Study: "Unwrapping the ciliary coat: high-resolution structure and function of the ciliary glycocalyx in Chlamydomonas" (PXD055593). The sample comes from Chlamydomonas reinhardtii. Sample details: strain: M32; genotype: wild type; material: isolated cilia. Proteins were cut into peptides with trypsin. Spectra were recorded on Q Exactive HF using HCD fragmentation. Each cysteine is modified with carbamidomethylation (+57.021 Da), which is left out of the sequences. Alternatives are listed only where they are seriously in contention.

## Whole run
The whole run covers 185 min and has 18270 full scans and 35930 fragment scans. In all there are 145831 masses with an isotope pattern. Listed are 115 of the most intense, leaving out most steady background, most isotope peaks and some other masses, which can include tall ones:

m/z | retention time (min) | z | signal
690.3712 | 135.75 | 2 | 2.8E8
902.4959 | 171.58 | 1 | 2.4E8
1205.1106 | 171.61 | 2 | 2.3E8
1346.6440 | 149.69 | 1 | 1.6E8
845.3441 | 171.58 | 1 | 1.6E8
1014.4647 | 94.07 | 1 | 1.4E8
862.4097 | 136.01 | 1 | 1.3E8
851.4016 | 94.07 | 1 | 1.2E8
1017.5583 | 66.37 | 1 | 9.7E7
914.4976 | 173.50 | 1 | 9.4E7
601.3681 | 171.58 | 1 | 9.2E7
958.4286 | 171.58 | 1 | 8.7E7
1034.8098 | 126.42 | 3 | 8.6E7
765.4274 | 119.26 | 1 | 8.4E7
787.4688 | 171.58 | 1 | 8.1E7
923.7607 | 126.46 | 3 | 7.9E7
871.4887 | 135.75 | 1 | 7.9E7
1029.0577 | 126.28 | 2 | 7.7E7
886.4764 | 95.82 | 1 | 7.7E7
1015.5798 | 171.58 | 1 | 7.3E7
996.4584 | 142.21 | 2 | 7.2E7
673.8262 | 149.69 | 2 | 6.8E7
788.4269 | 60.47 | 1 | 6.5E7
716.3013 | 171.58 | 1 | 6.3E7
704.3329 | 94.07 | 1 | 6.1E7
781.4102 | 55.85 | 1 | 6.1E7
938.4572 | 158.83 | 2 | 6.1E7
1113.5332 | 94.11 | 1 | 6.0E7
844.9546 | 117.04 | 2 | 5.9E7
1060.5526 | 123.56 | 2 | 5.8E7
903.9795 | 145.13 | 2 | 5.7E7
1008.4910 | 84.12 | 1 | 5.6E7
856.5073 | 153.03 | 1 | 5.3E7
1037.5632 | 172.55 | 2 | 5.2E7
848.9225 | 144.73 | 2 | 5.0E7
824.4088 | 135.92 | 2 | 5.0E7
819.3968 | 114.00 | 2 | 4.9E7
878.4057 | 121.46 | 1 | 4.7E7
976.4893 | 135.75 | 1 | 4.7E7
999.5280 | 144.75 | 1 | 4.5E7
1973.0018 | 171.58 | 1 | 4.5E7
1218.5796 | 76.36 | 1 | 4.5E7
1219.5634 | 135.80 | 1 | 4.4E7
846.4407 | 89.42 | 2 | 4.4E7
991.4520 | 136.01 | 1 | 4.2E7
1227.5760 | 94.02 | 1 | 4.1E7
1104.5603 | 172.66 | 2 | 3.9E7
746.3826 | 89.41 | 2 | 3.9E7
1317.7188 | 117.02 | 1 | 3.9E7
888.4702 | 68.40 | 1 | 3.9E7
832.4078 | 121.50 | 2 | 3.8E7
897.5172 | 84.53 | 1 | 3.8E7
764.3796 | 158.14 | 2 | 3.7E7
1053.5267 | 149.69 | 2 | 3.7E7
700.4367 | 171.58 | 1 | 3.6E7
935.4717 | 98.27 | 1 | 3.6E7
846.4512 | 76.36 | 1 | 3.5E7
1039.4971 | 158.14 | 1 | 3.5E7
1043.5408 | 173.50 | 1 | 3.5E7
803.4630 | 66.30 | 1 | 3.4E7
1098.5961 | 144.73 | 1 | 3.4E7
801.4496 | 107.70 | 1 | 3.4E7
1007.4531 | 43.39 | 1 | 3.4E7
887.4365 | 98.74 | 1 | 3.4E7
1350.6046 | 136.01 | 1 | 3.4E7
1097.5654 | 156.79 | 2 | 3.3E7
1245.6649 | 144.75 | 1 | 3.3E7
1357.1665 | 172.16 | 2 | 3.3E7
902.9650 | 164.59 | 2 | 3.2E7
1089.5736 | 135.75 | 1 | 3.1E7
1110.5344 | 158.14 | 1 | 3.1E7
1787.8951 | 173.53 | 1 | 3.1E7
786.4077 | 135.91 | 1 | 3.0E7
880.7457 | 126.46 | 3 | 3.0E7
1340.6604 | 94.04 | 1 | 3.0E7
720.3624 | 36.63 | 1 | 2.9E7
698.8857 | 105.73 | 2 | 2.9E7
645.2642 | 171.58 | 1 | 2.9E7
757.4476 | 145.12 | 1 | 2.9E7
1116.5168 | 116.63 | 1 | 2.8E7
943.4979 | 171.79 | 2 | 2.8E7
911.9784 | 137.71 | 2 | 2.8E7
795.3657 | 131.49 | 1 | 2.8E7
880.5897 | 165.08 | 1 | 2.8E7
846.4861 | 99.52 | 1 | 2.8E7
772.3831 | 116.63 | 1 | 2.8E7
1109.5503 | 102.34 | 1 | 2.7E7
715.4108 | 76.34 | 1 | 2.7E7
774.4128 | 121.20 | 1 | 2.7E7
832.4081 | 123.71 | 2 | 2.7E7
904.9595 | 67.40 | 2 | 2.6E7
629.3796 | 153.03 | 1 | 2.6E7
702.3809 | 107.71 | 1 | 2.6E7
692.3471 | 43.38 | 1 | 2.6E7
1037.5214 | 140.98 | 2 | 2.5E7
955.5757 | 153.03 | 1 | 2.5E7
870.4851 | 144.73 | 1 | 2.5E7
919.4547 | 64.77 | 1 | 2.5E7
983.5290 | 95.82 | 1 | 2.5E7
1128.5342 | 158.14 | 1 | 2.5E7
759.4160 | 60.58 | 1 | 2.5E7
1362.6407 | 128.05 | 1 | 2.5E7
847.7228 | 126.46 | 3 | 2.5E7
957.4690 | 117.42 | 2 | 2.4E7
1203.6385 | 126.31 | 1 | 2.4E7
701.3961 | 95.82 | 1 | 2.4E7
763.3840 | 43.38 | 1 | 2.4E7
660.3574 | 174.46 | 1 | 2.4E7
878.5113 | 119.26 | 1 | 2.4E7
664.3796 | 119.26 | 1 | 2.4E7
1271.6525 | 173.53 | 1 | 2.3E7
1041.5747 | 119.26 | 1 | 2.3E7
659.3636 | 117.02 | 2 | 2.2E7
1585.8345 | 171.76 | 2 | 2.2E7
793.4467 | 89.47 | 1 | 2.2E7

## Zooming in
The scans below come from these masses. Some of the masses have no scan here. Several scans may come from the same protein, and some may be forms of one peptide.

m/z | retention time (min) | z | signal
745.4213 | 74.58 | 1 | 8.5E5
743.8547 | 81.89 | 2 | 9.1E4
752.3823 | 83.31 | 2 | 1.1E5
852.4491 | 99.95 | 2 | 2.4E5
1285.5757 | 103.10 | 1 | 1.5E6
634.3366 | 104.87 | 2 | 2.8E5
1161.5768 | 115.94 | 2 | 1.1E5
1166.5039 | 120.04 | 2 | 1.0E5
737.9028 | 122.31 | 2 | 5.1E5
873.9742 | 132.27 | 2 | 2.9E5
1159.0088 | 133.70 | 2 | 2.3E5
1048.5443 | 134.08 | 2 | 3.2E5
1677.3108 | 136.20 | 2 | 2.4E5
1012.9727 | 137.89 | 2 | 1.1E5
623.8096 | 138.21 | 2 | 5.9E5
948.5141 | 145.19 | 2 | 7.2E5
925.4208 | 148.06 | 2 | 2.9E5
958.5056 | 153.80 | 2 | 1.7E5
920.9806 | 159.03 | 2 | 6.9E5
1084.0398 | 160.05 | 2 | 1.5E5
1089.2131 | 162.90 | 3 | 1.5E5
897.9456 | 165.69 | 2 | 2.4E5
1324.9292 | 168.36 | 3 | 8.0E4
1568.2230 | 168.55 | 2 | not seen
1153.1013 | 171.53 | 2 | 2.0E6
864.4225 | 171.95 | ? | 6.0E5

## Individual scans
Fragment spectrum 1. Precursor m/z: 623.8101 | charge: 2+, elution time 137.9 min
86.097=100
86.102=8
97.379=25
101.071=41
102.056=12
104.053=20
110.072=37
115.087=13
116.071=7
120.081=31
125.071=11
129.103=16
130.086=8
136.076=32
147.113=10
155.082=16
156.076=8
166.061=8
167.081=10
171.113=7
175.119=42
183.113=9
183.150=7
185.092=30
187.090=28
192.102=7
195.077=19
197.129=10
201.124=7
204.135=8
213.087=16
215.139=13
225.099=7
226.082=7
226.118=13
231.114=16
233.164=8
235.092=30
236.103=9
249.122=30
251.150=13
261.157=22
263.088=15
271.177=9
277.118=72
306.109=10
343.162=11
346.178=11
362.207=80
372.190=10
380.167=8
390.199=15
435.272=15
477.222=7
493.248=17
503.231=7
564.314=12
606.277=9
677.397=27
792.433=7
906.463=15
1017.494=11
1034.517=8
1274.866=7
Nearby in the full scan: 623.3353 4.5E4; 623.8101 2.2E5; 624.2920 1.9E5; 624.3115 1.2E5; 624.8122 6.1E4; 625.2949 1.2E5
Matched peaks:
L/I immonium: 86.097
Q immonium: 101.071
E immonium: 102.056
F immonium: 120.081
y1: 175.119
a2: 185.092
b2-18: 195.077
b2: 213.087
y2-17: 271.177
internal NDL: 343.162
internal LEF-18: 372.190
internal LEF: 390.199
y3: 435.272
y4: 564.314
y5: 677.397
y6: 792.433
y7: 906.463
y8-17: 1017.494
y8: 1034.517
Match: DPQNDLEFLR
ID confidence: 99%
Also possible: none in contention
Protein: Dynein light chain roadblock (CHLRE_12g546400v5, A8IY95)

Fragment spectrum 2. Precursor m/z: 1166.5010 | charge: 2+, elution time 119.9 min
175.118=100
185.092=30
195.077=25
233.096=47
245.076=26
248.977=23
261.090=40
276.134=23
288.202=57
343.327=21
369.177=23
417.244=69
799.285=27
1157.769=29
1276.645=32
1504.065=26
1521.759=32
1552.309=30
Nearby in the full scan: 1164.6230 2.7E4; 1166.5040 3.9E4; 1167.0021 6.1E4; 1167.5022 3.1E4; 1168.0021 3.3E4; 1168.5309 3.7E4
Matched peaks:
y1: 175.118
a2: 233.096
internal DE: 245.076
b2: 261.090
internal FQ: 276.134
y2: 288.202
y3: 417.244
y12: 1276.645
Match: EMFQEM(ox)DEDGSATITVDELR
ID confidence: 75%
Also possible: none in contention
Protein: Calcium-dependent protein kinase (CHLRE_19g750597v5, A0A2K3CND8), if the peptide is right

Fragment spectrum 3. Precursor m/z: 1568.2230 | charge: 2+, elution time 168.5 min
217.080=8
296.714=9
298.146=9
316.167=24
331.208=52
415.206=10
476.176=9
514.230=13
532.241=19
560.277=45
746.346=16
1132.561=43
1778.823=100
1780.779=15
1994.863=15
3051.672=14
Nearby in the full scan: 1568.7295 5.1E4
Matched peaks:
internal SE: 217.080
internal PAF: 316.167
y3: 331.208
internal PAFSE: 532.241
y5: 560.277
y7: 746.346
y11: 1132.561
y17: 1778.823
y19: 1994.863
Match: GAPAFSEFAYVTDPAEAYDSSVLADNDVGR with an M+1 precursor
ID confidence: 60%
Also possible: none in contention
Protein: Uncharacterized protein (CHLRE_06g308650v5, A0A2K3DRI4), if the peptide is right

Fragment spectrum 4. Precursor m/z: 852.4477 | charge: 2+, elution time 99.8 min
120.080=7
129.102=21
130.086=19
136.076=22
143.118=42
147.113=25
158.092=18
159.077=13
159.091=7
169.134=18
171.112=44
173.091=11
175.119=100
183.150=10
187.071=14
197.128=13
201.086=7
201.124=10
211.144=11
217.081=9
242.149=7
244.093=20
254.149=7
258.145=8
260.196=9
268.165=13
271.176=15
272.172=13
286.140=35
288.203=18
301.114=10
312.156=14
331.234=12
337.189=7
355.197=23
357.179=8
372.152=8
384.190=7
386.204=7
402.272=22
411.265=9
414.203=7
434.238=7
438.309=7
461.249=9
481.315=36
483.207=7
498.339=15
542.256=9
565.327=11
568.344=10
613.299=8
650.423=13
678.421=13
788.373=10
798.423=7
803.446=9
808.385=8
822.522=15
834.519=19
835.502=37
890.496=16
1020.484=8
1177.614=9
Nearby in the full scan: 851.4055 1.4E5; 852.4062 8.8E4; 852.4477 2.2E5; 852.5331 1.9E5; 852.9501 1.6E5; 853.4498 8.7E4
Matched peaks:
y1-18: 129.102
y1-17: 130.086
a2: 143.118
y1: 147.113
b2: 171.112
internal AGL: 242.149
internal DAG: 244.093
a3: 258.145
y2: 260.196
b3: 286.140
y3: 331.234
b4: 357.179
a5: 386.204
y4: 402.272
b5: 414.203
y10: 890.496
y13: 1177.614
Match: GLDAGLDTASGSGTVAAIK
ID confidence: 99%
Also possible: none in contention
Protein: monodehydroascorbate reductase (NADH) (CHLRE_17g712100v5, A0A2K3CPN0)

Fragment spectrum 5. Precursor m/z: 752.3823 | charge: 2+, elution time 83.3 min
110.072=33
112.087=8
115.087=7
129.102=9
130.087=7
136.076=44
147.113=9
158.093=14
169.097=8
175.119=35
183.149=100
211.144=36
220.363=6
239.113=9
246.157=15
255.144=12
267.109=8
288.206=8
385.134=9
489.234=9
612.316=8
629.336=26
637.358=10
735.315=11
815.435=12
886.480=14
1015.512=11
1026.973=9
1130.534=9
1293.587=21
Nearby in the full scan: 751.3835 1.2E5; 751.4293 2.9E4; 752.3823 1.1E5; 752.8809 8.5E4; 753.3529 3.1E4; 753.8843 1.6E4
Matched peaks:
R-17 immonium: 112.087
Y immonium: 136.076
y1-17: 158.093
y1: 175.119
a2: 183.149
b2: 211.144
b4: 489.234
y7-17: 612.316
y7: 629.336
y9: 815.435
y10: 886.480
y11: 1015.512
b11: 1130.534
Match: PIYDEASVPGTAAGR
ID confidence: 99%
Also possible: none in contention
Protein: Cilia- and flagella-associated protein 100 (FAP100, A8I4E9)

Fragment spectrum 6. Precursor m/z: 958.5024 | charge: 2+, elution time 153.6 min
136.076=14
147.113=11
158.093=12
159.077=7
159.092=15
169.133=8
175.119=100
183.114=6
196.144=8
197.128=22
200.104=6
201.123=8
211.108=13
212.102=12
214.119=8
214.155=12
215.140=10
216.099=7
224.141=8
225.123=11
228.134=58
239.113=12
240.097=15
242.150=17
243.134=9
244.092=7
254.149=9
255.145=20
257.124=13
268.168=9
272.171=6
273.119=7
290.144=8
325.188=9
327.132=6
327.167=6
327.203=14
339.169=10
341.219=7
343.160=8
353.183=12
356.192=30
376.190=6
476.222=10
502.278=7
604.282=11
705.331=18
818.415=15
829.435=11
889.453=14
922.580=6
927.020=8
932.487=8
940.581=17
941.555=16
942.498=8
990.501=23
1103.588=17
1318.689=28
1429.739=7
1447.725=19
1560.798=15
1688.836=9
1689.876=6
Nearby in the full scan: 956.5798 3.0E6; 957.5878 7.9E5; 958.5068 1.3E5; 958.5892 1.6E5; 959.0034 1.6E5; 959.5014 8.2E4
Matched peaks:
y1-17: 158.093
internal TG: 159.077
W immonium: 159.092
y1: 175.119
internal LT-18: 197.128
b2-17: 211.108
internal QL-28: 214.155
internal LT: 215.140
internal SQ: 216.099
internal LE-18: 225.123
b2: 228.134
internal QL: 242.150
internal LE: 243.134
internal QQ: 257.124
y2-17: 273.119
y2: 290.144
b3-17: 339.169
b3: 356.192
y3: 476.222
y5: 604.282
y6: 705.331
y7: 818.415
y8: 889.453
y9: 990.501
y10: 1103.588
y12: 1318.689
y13: 1447.725
y14: 1560.798
y15: 1688.836
Match: VQQLESQLTALTGAWDR
ID confidence: 99%
Also possible: none in contention
Protein: Uncharacterized protein (CHLRE_03g144584v5, A0A2K3DV81)

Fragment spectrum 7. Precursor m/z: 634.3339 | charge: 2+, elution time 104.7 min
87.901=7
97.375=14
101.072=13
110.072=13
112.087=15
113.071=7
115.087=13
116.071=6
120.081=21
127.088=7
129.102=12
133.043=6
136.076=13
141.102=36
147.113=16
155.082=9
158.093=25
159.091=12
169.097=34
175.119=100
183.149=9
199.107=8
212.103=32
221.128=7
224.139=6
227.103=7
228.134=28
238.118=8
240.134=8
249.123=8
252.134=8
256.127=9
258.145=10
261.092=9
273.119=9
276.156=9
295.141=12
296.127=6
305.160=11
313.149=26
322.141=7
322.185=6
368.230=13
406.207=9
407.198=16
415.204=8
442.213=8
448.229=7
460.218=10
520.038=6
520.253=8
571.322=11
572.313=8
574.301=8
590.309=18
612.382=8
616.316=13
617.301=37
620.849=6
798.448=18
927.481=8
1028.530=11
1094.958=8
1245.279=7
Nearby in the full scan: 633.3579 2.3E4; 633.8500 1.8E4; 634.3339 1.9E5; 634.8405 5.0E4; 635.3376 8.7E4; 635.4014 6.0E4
Matched peaks:
R-17 immonium: 112.087
a2: 141.102
y1-17: 158.093
b2: 169.097
y1: 175.119
internal GGL: 228.134
b3: 240.134
y3-17: 368.230
y12-17^2: 590.309
y6: 612.382
y8: 798.448
y9: 927.481
y10: 1028.530
Match: APATEGEGGLPIR
ID confidence: 99%
Also possible: none in contention
Protein: Uncharacterized protein (CHLRE_03g205697v5, A0A2K3DZT4)

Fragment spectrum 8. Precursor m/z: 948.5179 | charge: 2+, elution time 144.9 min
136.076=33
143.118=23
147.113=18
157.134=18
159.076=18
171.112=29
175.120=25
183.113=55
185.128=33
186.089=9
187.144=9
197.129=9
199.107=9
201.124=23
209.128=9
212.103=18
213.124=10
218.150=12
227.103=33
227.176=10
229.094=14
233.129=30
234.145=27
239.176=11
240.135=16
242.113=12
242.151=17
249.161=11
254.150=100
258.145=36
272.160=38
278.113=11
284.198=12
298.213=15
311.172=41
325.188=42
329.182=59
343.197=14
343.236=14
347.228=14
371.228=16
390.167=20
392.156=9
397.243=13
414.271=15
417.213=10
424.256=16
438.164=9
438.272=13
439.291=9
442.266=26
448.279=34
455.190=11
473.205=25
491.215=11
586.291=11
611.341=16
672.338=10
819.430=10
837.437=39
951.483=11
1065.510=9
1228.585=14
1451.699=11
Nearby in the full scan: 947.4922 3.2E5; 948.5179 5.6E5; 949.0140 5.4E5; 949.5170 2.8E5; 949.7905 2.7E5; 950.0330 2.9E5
Matched peaks:
Y immonium: 136.076
y1: 147.113
b2-18: 183.113
b2: 201.124
y2: 234.145
internal SAV-18: 240.135
internal AVA: 242.151
b3-18: 254.150
internal SAV: 258.145
b3: 272.160
internal VAI: 284.198
internal AIL: 298.213
internal SAVA: 329.182
a4: 343.236
y3: 347.228
b4: 371.228
internal PEY: 390.167
internal YNN: 392.156
a5: 414.271
b5-18: 424.256
b5: 442.266
y4: 448.279
internal NNPE: 455.190
internal PEYT: 491.215
y5: 611.341
y7-18: 819.430
y7: 837.437
y8: 951.483
y9: 1065.510
y10: 1228.585
Match: LSAVAILYNNPEYTLSK
ID confidence: 99%
Also possible: none in contention
Protein: Hydroxyproline-rich glycoprotein (CHLRE_02g089500v5, A0A2K3E166)

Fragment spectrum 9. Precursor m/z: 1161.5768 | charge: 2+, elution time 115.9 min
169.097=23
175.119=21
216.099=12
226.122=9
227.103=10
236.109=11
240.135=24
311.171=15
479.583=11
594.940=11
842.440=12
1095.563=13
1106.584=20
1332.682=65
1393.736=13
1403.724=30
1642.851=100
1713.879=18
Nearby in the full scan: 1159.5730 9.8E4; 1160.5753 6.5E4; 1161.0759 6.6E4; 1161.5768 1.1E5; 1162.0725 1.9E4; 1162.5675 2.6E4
Matched peaks:
internal AP: 169.097
y1: 175.119
b3: 216.099
internal PE: 227.103
internal AAP: 240.135
internal AAPA: 311.171
y12: 1106.584
y14: 1332.682
y15: 1403.724
y18: 1642.851
y19: 1713.879
Match: GASFSSAAPAAAPEASAVSAASSSLR with an M+1 precursor
ID confidence: 90%
Also possible: none in contention
Protein: Uncharacterized protein (CHLRE_06g308650v5, A0A2K3DRI4)

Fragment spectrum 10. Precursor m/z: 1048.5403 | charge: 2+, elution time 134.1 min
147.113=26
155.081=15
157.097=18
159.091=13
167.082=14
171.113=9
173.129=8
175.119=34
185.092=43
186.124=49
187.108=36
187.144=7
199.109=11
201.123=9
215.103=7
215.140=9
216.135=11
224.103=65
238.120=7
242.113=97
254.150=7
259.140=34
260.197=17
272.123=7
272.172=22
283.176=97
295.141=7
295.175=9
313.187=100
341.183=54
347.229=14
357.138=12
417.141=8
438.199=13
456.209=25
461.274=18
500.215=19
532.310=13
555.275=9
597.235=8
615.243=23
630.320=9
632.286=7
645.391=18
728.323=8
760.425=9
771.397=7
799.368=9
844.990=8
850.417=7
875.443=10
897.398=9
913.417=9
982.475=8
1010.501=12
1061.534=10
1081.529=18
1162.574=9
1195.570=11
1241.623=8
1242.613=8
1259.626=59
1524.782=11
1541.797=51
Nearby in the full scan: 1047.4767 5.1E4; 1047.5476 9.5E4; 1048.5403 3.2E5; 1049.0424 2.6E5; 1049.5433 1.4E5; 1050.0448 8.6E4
Matched peaks:
y1: 147.113
W immonium: 159.091
a2: 187.108
b2: 215.103
internal PSG-18: 224.103
internal PSG: 242.113
internal GVP: 254.150
y2: 260.197
internal PGK: 283.176
internal VPSG: 341.183
y3: 347.229
internal WDD: 417.141
b5-18: 438.199
b5: 456.209
y4: 461.274
internal PTWD: 500.215
y5: 532.310
b6: 555.275
internal PTWDD: 615.243
y11^2: 630.320
y6: 645.391
internal PTWDDL: 728.323
y7: 760.425
y14^2: 771.397
y8: 875.443
y9: 1061.534
y10: 1162.574
y11-18: 1241.623
y11-17: 1242.613
y11: 1259.626
y14-17: 1524.782
y14: 1541.797
Match: DVPSGVPGKPTWDDLANSLK
ID confidence: 99%
Also possible: none in contention
Protein: Hydroxyproline-rich glycoprotein (CHLRE_02g089500v5, A0A2K3E166)

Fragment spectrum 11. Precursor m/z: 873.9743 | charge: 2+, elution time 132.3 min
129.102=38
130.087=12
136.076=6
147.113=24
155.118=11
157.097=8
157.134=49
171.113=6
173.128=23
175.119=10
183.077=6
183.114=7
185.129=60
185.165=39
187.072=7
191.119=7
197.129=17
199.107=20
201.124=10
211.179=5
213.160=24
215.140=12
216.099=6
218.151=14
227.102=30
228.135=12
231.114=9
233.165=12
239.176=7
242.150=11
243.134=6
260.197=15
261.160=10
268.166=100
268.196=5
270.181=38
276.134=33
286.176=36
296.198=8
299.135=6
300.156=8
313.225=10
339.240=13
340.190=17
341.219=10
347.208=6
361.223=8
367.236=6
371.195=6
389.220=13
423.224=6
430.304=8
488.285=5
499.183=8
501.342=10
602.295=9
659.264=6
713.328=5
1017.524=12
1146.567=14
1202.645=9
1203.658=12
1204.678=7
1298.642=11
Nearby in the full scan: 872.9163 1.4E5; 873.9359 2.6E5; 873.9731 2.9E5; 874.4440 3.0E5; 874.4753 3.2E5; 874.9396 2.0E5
Matched peaks:
y1-18: 129.102
y1-17: 130.087
y1: 147.113
a2: 185.165
b2: 213.160
internal VGA: 228.135
internal AAV: 242.150
y2: 260.197
b3: 270.181
internal GAF: 276.134
internal LEG: 300.156
a4: 313.225
b4: 341.219
internal EAAV: 371.195
internal GAFL: 389.220
y4: 430.304
b5: 488.285
y5: 501.342
y11: 1017.524
y12: 1146.567
Match: LVGAFLEGGSGEEAAVLK
ID confidence: 99%
Also possible: none in contention
Protein: monodehydroascorbate reductase (NADH) (CHLRE_17g712100v5, A0A2K3CPN0)

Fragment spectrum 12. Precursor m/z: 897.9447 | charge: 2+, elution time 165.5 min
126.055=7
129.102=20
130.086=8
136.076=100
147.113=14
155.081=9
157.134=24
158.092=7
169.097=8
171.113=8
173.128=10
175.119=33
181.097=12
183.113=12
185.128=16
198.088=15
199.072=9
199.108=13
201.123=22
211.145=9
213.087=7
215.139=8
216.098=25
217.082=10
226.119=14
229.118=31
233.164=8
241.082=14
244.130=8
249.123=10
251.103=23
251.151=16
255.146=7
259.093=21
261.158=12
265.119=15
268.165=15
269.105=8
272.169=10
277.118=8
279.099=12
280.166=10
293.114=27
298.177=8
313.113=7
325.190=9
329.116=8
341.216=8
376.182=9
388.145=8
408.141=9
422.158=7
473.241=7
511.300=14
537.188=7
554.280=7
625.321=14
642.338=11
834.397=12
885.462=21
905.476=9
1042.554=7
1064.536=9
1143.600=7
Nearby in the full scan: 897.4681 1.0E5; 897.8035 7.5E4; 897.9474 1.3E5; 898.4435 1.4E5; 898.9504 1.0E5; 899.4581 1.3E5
Matched peaks:
y1-18: 129.102
y1-17: 130.086
Y immonium: 136.076
y1: 147.113
a2: 201.123
b2: 229.118
y2-17: 244.130
y2: 261.158
internal DYE: 408.141
internal YEE: 422.158
y4: 511.300
y5: 642.338
y8: 885.462
Match: IDYEEFLAATMHLNK
ID confidence: 90%
Also possible: none in contention
Protein: Calcium-dependent protein kinase (CHLRE_19g750597v5, A0A2K3CND8)

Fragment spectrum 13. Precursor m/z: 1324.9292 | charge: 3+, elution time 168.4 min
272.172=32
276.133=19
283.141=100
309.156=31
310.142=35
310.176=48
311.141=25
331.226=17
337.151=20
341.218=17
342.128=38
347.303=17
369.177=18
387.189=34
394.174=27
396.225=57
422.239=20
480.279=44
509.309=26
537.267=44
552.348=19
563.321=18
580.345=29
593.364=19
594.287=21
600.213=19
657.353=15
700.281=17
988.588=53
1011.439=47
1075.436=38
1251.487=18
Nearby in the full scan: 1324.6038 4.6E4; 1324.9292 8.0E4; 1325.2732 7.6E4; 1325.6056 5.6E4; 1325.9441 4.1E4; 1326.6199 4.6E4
Matched peaks:
internal PGQ: 283.141
internal PPN(deam): 310.142
y2: 310.176
internal DPE: 342.128
b3-18: 369.177
b3: 387.189
internal PGQL: 396.225
y4: 480.279
internal PGQLL: 509.309
internal PGQLLA: 580.345
y5: 593.364
b5-18: 594.287
internal PEDEE: 600.213
y9: 988.588
Match: EKEPQPPN(deam)LDFEM(ox)DPEDEEMYFQEPGQLLAVYK
ID confidence: 25%
Also possible: EKEPQPPNLDFEMDPEDEEM(ox)YFQEPGQLLAVYK with an M+1 precursor, probability 15%; EKEPQPPNLDFEM(ox)DPEDEEMYFQEPGQLLAVYK with an M+1 precursor, probability 10%; EKEPQPPNLDFEM(ox)DPEDEEMYFQ(deam)EPGQLLAVYK, probability 5%
Protein: Cilia- and flagella-associated protein 100 (FAP100, A8I4E9), if the peptide is right

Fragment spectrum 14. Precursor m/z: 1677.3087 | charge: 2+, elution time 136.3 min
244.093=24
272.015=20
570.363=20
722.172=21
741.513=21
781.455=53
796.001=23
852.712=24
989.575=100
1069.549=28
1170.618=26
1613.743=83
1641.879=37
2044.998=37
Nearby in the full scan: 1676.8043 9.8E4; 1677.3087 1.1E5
Matched peaks:
y5: 570.363
y8: 781.455
y12: 1069.549
y13: 1170.618
Match: TLENEGAFTLSMGSSN(deam)APTSSVTGSSGPGGPVNLK with an M+1 precursor
ID confidence: 25%
Also possible: TLENEGAFTLSMGSSNAPTSSVTGSSGPGGPVNLK with an M+2 precursor, probability 20%; TLEN(deam)EGAFTLSMGSSNAPTSSVTGSSGPGGPVNLK with an M+1 precursor, probability 15%
Protein: Cilia- and flagella-associated protein 100 (FAP100, A8I4E9), if the peptide is right

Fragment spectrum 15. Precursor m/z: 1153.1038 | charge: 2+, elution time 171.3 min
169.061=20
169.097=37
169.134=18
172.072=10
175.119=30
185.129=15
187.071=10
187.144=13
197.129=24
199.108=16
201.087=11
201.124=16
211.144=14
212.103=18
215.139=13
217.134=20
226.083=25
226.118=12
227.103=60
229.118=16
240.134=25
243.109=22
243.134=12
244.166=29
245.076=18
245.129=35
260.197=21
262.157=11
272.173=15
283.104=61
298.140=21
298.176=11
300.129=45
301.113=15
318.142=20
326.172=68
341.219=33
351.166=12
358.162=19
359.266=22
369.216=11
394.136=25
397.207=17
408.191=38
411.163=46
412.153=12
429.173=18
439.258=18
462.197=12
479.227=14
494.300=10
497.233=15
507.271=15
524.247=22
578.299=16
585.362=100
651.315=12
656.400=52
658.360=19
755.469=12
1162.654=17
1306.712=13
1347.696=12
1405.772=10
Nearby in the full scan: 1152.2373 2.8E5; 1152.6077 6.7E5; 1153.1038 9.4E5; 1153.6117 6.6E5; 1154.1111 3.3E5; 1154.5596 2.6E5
Matched peaks:
b2-18: 169.061
b2: 187.071
y2: 260.197
b3-18: 283.104
internal APE: 298.140
internal GNQ: 300.129
b3: 301.113
internal PEV: 326.172
internal LDE: 358.162
y3: 359.266
internal VAPE: 397.207
internal PFY: 408.191
b4-18: 411.163
b4-17: 412.153
b4: 429.173
internal PEVL: 439.258
b5-18: 524.247
internal PFYVA: 578.299
y5: 585.362
y6: 656.400
y7: 755.469
y10: 1162.654
y12: 1306.712
y13: 1405.772
Match: EGNQLDEIVGSPFYVAPEVLK with an M+1 precursor
ID confidence: 99%
Also possible: none in contention
Protein: Calcium-dependent protein kinase (CHLRE_19g750597v5, A0A2K3CND8)

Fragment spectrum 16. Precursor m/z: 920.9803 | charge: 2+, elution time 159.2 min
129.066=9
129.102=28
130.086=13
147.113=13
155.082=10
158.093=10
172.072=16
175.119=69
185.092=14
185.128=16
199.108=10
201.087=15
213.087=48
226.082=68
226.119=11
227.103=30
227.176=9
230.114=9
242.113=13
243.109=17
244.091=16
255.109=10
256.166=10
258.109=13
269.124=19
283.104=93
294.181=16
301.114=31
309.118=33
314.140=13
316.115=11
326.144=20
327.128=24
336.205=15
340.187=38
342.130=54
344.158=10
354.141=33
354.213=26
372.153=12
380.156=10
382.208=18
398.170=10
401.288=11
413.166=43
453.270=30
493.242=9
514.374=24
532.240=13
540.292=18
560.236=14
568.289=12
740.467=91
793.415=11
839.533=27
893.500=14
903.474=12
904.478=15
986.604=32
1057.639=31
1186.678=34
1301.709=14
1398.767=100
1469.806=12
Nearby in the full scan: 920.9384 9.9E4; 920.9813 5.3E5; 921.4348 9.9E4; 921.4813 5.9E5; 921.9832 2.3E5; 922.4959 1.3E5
Matched peaks:
internal GA: 129.066
y1-17: 158.093
internal NG: 172.072
y1: 175.119
internal PD-28: 185.092
internal PE-28: 199.108
internal EA: 201.087
internal PD: 213.087
b2-18: 226.082
internal PE: 227.103
internal IL: 227.176
internal NGA: 243.109
b2: 244.091
b3-18: 283.104
b3: 301.114
internal DEA: 316.115
internal PEI: 340.187
internal PDE: 342.130
a4: 344.158
b4-18: 354.141
b4: 372.153
y3: 401.288
internal APDE: 413.166
internal PEIL: 453.270
y4: 514.374
internal PDEAF: 560.236
y6: 740.467
y7: 839.533
y8: 986.604
y9: 1057.639
y10: 1186.678
y11: 1301.709
y12: 1398.767
y13: 1469.806
Match: ENGAAPDEAFVPEILIR
ID confidence: 99%
Also possible: none in contention
Protein: Calcium-dependent protein kinase (CHLRE_19g750597v5, A0A2K3CND8)

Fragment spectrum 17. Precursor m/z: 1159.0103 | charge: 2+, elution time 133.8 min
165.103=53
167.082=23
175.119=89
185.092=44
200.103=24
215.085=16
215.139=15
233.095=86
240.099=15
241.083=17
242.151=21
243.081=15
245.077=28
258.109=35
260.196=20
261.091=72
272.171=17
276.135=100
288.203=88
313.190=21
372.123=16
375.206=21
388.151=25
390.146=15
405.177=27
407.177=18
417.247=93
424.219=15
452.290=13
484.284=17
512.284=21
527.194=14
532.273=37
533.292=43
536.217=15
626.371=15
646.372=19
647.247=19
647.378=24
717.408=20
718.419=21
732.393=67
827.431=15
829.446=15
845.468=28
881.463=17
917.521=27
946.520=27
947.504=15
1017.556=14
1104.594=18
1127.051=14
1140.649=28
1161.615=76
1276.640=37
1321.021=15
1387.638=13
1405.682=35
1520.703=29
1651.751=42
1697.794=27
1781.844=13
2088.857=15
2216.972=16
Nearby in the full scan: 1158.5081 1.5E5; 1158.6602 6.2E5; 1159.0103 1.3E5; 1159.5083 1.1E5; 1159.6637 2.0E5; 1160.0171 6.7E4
Matched peaks:
y1: 175.119
internal TI: 215.139
a2: 233.095
internal QE-18: 240.099
b2-18: 243.081
internal DE: 245.077
internal QE: 258.109
b2: 261.091
internal FQ: 276.135
y2: 288.203
b3-18: 390.146
internal FQE: 405.177
internal MFQ: 407.177
y3: 417.247
y4: 532.273
b4: 536.217
b5-18: 647.247
y6: 732.393
y7: 845.468
y8: 946.520
y9: 1017.556
y10: 1104.594
y11: 1161.615
y12: 1276.640
y13: 1405.682
y14: 1520.703
y15: 1651.751
Match: EMFQEMDEDGSATITVDELR with an M+1 precursor
ID confidence: 99%
Also possible: none in contention
Protein: Calcium-dependent protein kinase (CHLRE_19g750597v5, A0A2K3CND8)

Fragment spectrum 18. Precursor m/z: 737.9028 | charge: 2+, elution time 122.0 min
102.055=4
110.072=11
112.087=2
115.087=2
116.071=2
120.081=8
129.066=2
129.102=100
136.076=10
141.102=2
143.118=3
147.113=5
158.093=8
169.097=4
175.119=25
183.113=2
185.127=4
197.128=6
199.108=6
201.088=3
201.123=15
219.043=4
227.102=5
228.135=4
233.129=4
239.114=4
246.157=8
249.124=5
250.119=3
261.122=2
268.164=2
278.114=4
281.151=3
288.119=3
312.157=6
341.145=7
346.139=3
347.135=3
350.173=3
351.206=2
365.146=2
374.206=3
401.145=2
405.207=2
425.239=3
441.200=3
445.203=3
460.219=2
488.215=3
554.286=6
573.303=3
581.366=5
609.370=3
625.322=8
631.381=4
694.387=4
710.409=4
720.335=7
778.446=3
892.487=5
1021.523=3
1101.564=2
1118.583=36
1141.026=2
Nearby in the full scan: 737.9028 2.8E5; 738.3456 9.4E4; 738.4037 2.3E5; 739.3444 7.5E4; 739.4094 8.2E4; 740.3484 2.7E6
Matched peaks:
E immonium: 102.055
R-17 immonium: 112.087
F immonium: 120.081
y1-17: 158.093
y1: 175.119
a2: 201.123
internal PEN: 341.145
y3: 405.207
internal PENF: 488.215
y5: 631.381
y6: 778.446
y7: 892.487
y8: 1021.523
y9-17: 1101.564
y9: 1118.583
Match: DLKPENFLLTER
ID confidence: 99%
Also possible: none in contention
Protein: Calcium-dependent protein kinase (CHLRE_19g750597v5, A0A2K3CND8)

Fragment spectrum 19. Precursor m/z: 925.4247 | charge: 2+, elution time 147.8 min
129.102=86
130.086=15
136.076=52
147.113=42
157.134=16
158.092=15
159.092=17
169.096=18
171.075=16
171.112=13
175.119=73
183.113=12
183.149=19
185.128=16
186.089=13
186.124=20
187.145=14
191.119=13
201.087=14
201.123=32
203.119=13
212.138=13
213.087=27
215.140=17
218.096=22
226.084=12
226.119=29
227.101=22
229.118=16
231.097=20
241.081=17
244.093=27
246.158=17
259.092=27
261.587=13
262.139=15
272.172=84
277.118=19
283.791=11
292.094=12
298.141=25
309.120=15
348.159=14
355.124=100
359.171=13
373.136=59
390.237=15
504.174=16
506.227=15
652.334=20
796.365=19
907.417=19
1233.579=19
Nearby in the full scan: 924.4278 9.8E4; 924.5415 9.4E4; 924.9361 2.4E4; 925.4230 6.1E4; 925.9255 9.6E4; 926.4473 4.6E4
Matched peaks:
y1-18: 129.102
y1-17: 130.086
Y immonium: 136.076
y1: 147.113
a2: 231.097
b2-18: 241.081
b2: 259.092
y2: 262.139
b3-18: 355.124
b3: 373.136
y3: 390.237
b4: 504.174
internal FDKD: 506.227
y5: 652.334
y10: 1233.579
Match: EENMIAAFEYFDKDK
ID confidence: 99%
Also possible: none in contention
Protein: Calcium-dependent protein kinase (CHLRE_19g750597v5, A0A2K3CND8)

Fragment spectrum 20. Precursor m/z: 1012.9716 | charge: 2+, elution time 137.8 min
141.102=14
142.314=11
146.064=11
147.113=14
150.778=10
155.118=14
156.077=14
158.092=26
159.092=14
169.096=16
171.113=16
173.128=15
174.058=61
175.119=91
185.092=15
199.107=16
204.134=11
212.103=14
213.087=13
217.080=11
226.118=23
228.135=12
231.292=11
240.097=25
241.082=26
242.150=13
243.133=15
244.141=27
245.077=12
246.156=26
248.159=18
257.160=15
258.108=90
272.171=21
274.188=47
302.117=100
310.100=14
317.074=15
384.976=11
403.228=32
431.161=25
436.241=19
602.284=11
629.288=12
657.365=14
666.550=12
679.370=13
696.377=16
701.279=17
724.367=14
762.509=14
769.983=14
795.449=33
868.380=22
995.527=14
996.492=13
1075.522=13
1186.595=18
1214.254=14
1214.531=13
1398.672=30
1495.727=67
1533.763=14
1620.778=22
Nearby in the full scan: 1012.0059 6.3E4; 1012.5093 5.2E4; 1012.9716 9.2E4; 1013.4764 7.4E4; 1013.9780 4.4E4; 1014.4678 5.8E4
Matched peaks:
a1: 146.064
y1-17: 158.092
b1: 174.058
y1: 175.119
y2: 246.156
b2: 302.117
b3: 431.161
y6: 696.377
internal PPDFED: 701.279
y7: 795.449
y10: 1186.595
y12: 1398.672
y13: 1495.727
Match: (ac)-MQEVPPDFEDVHIAEAR
ID confidence: 99%
Also possible: none in contention
Protein: FAP133 (DIC5, H6UI23)

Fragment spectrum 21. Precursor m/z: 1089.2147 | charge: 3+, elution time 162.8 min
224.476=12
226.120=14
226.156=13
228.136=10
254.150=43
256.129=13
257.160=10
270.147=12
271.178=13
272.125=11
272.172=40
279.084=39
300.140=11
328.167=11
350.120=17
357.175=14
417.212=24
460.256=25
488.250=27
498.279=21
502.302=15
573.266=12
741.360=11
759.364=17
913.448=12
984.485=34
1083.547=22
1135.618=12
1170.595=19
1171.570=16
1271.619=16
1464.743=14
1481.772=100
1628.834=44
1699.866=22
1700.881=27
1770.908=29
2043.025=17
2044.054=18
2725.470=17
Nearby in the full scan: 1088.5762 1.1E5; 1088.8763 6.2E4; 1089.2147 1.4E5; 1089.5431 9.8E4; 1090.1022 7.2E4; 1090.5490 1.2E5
Matched peaks:
internal AVG: 228.136
internal VPG: 254.150
y2-17: 257.160
internal VGD: 272.125
b2: 279.084
b3: 350.120
internal DVAA: 357.175
internal PGVY: 417.212
internal PGVYA: 488.250
y4: 498.279
b6-64: 573.266
y8: 913.448
y9: 984.485
y10: 1083.547
y11: 1170.595
y12: 1271.619
y14-17: 1464.743
y14: 1481.772
y15: 1628.834
y16: 1699.866
y16 isotope: 1700.881
y17: 1770.908
Match: MM(ox)ATSVPGVYAVGDVAAFPLTSVATGQESHVR with an M+1 precursor
ID confidence: 50%
Also possible: M(ox)MATSVPGVYAVGDVAAFPLTSVATGQESHVR with an M+1 precursor, probability 40%
Protein: monodehydroascorbate reductase (NADH) (CHLRE_17g712100v5, A0A2K3CPN0)

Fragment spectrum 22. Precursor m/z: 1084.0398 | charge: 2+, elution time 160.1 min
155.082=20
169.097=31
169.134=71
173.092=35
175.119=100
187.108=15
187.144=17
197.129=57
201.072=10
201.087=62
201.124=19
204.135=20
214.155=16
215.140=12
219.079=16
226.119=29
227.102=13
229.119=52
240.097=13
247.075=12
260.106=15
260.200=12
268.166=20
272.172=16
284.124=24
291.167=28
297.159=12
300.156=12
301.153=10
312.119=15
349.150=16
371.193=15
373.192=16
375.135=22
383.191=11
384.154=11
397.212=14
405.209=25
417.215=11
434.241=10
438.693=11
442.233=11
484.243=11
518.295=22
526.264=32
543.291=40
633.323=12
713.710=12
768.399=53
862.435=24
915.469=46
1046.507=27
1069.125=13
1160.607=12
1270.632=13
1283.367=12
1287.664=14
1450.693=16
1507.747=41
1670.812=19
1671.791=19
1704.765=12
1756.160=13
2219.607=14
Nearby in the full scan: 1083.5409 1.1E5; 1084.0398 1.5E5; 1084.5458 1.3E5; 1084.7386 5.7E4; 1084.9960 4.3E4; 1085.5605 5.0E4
Matched peaks:
y1: 175.119
a2: 201.124
b2: 229.119
internal APV: 268.166
internal DAP: 284.124
b3: 300.156
internal GYQ: 349.150
internal QLM: 373.192
internal DAPV: 383.191
internal YGY: 384.154
b4: 397.212
internal PVYG: 417.215
y5-17: 526.264
y5: 543.291
y7: 768.399
y8: 915.469
y9: 1046.507
y11-17: 1270.632
y11: 1287.664
y12: 1450.693
y13: 1507.747
y14: 1670.812
Match: LDAPVYGYQLMFPQPGVDR with an M+1 precursor
ID confidence: 99%
Also possible: none in contention
Protein: FAP133 (DIC5, H6UI23)

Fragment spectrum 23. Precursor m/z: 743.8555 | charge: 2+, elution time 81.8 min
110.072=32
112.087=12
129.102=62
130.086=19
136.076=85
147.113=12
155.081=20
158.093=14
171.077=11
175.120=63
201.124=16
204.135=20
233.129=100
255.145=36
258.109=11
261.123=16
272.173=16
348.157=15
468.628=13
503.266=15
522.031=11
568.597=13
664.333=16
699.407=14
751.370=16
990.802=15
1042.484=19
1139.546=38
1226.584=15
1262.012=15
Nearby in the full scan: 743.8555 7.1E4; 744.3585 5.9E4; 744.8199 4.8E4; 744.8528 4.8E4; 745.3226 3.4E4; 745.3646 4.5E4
Matched peaks:
R-17 immonium: 112.087
Y immonium: 136.076
y1-17: 158.093
y1: 175.120
a2: 233.129
b2: 261.123
b3: 348.157
y4-17: 503.266
y6: 664.333
y7: 751.370
y9: 1042.484
y10: 1139.546
y11: 1226.584
Match: PYSPYQSGSPTFR
ID confidence: 99%
Also possible: none in contention
Protein: Uncharacterized protein (CHLRE_05g243801v5, A0A2K3DSB2)

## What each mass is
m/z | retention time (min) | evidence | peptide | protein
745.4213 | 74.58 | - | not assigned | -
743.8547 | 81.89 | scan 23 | PYSPYQSGSPTFR | Uncharacterized protein (A0A2K3DSB2)
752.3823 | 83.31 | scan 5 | PIYDEASVPGTAAGR | FAP100
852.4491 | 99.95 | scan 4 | GLDAGLDTASGSGTVAAIK | monodehydroascorbate reductase (NADH) (A0A2K3CPN0)
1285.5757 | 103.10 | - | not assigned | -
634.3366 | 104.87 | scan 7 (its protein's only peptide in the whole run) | APATEGEGGLPIR | Uncharacterized protein (A0A2K3DZT4) (rests on one peptide)
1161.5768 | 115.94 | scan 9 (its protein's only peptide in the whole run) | GASFSSAAPAAAPEASAVSAASSSLR with an M+1 precursor | Uncharacterized protein (A0A2K3DRI4) (rests on one peptide)
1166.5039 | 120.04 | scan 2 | EMFQEM(ox)DEDGSATITVDELR (uncertain) | Calcium-dependent protein kinase (A0A2K3CND8), if the peptide is right
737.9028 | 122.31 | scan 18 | DLKPENFLLTER | Calcium-dependent protein kinase (A0A2K3CND8)
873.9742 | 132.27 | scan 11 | LVGAFLEGGSGEEAAVLK | monodehydroascorbate reductase (NADH) (A0A2K3CPN0)
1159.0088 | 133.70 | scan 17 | EMFQEMDEDGSATITVDELR with an M+1 precursor | Calcium-dependent protein kinase (A0A2K3CND8)
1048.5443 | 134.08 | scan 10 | DVPSGVPGKPTWDDLANSLK | Hydroxyproline-rich glycoprotein (A0A2K3E166)
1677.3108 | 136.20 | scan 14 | TLENEGAFTLSMGSSN(deam)APTSSVTGSSGPGGPVNLK with an M+1 precursor (only a guess) | FAP100, if the peptide is right
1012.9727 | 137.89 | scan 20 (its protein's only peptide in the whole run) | (ac)-MQEVPPDFEDVHIAEAR | DIC5 (rests on one peptide)
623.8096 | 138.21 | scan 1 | DPQNDLEFLR | Dynein light chain roadblock (A8IY95)
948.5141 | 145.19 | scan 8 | LSAVAILYNNPEYTLSK | Hydroxyproline-rich glycoprotein (A0A2K3E166)
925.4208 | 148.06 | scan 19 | EENMIAAFEYFDKDK | Calcium-dependent protein kinase (A0A2K3CND8)
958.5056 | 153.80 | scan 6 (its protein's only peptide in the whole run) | VQQLESQLTALTGAWDR | Uncharacterized protein (A0A2K3DV81) (rests on one peptide)
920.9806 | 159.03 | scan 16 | ENGAAPDEAFVPEILIR | Calcium-dependent protein kinase (A0A2K3CND8)
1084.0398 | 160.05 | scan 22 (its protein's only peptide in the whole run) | LDAPVYGYQLMFPQPGVDR with an M+1 precursor | DIC5 (rests on one peptide)
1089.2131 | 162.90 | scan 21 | MM(ox)ATSVPGVYAVGDVAAFPLTSVATGQESHVR with an M+1 precursor (site uncertain) | monodehydroascorbate reductase (NADH) (A0A2K3CPN0)
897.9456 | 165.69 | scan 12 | IDYEEFLAATMHLNK | Calcium-dependent protein kinase (A0A2K3CND8)
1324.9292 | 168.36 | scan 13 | EKEPQPPN(deam)LDFEM(ox)DPEDEEMYFQEPGQLLAVYK (only a guess) | FAP100, if the peptide is right
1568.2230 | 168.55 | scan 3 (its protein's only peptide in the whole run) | GAPAFSEFAYVTDPAEAYDSSVLADNDVGR with an M+1 precursor (uncertain) | Uncharacterized protein (A0A2K3DRI4), if the peptide is right (rests on one peptide)
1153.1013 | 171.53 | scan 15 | EGNQLDEIVGSPFYVAPEVLK with an M+1 precursor | Calcium-dependent protein kinase (A0A2K3CND8)
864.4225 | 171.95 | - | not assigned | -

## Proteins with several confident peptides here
- Scans 4, 11 and 21: 3 peptides of monodehydroascorbate reductase (NADH) (CHLRE_17g712100v5, A0A2K3CPN0). These scans cover residues 289-320, 398-415 and 424-442 of its 445 residues.
- Scans 8 and 10: 2 peptides of Hydroxyproline-rich glycoprotein (CHLRE_02g089500v5, A0A2K3E166). These scans cover residues 61-80 and 148-164 of its 430 residues.
- Scans 12, 15, 16, 17, 18 and 19: 6 peptides of Calcium-dependent protein kinase (CHLRE_19g750597v5, A0A2K3CND8). These scans cover residues 158-169, 188-208, 294-310, 342-361, 391-405 and 409-423 of its 541 residues. Scan 2 may belong here too.
- Scans 20 and 22: 2 peptides of FAP133 (DIC5, H6UI23). These scans cover residues 1-17 and 298-316 of its 558 residues.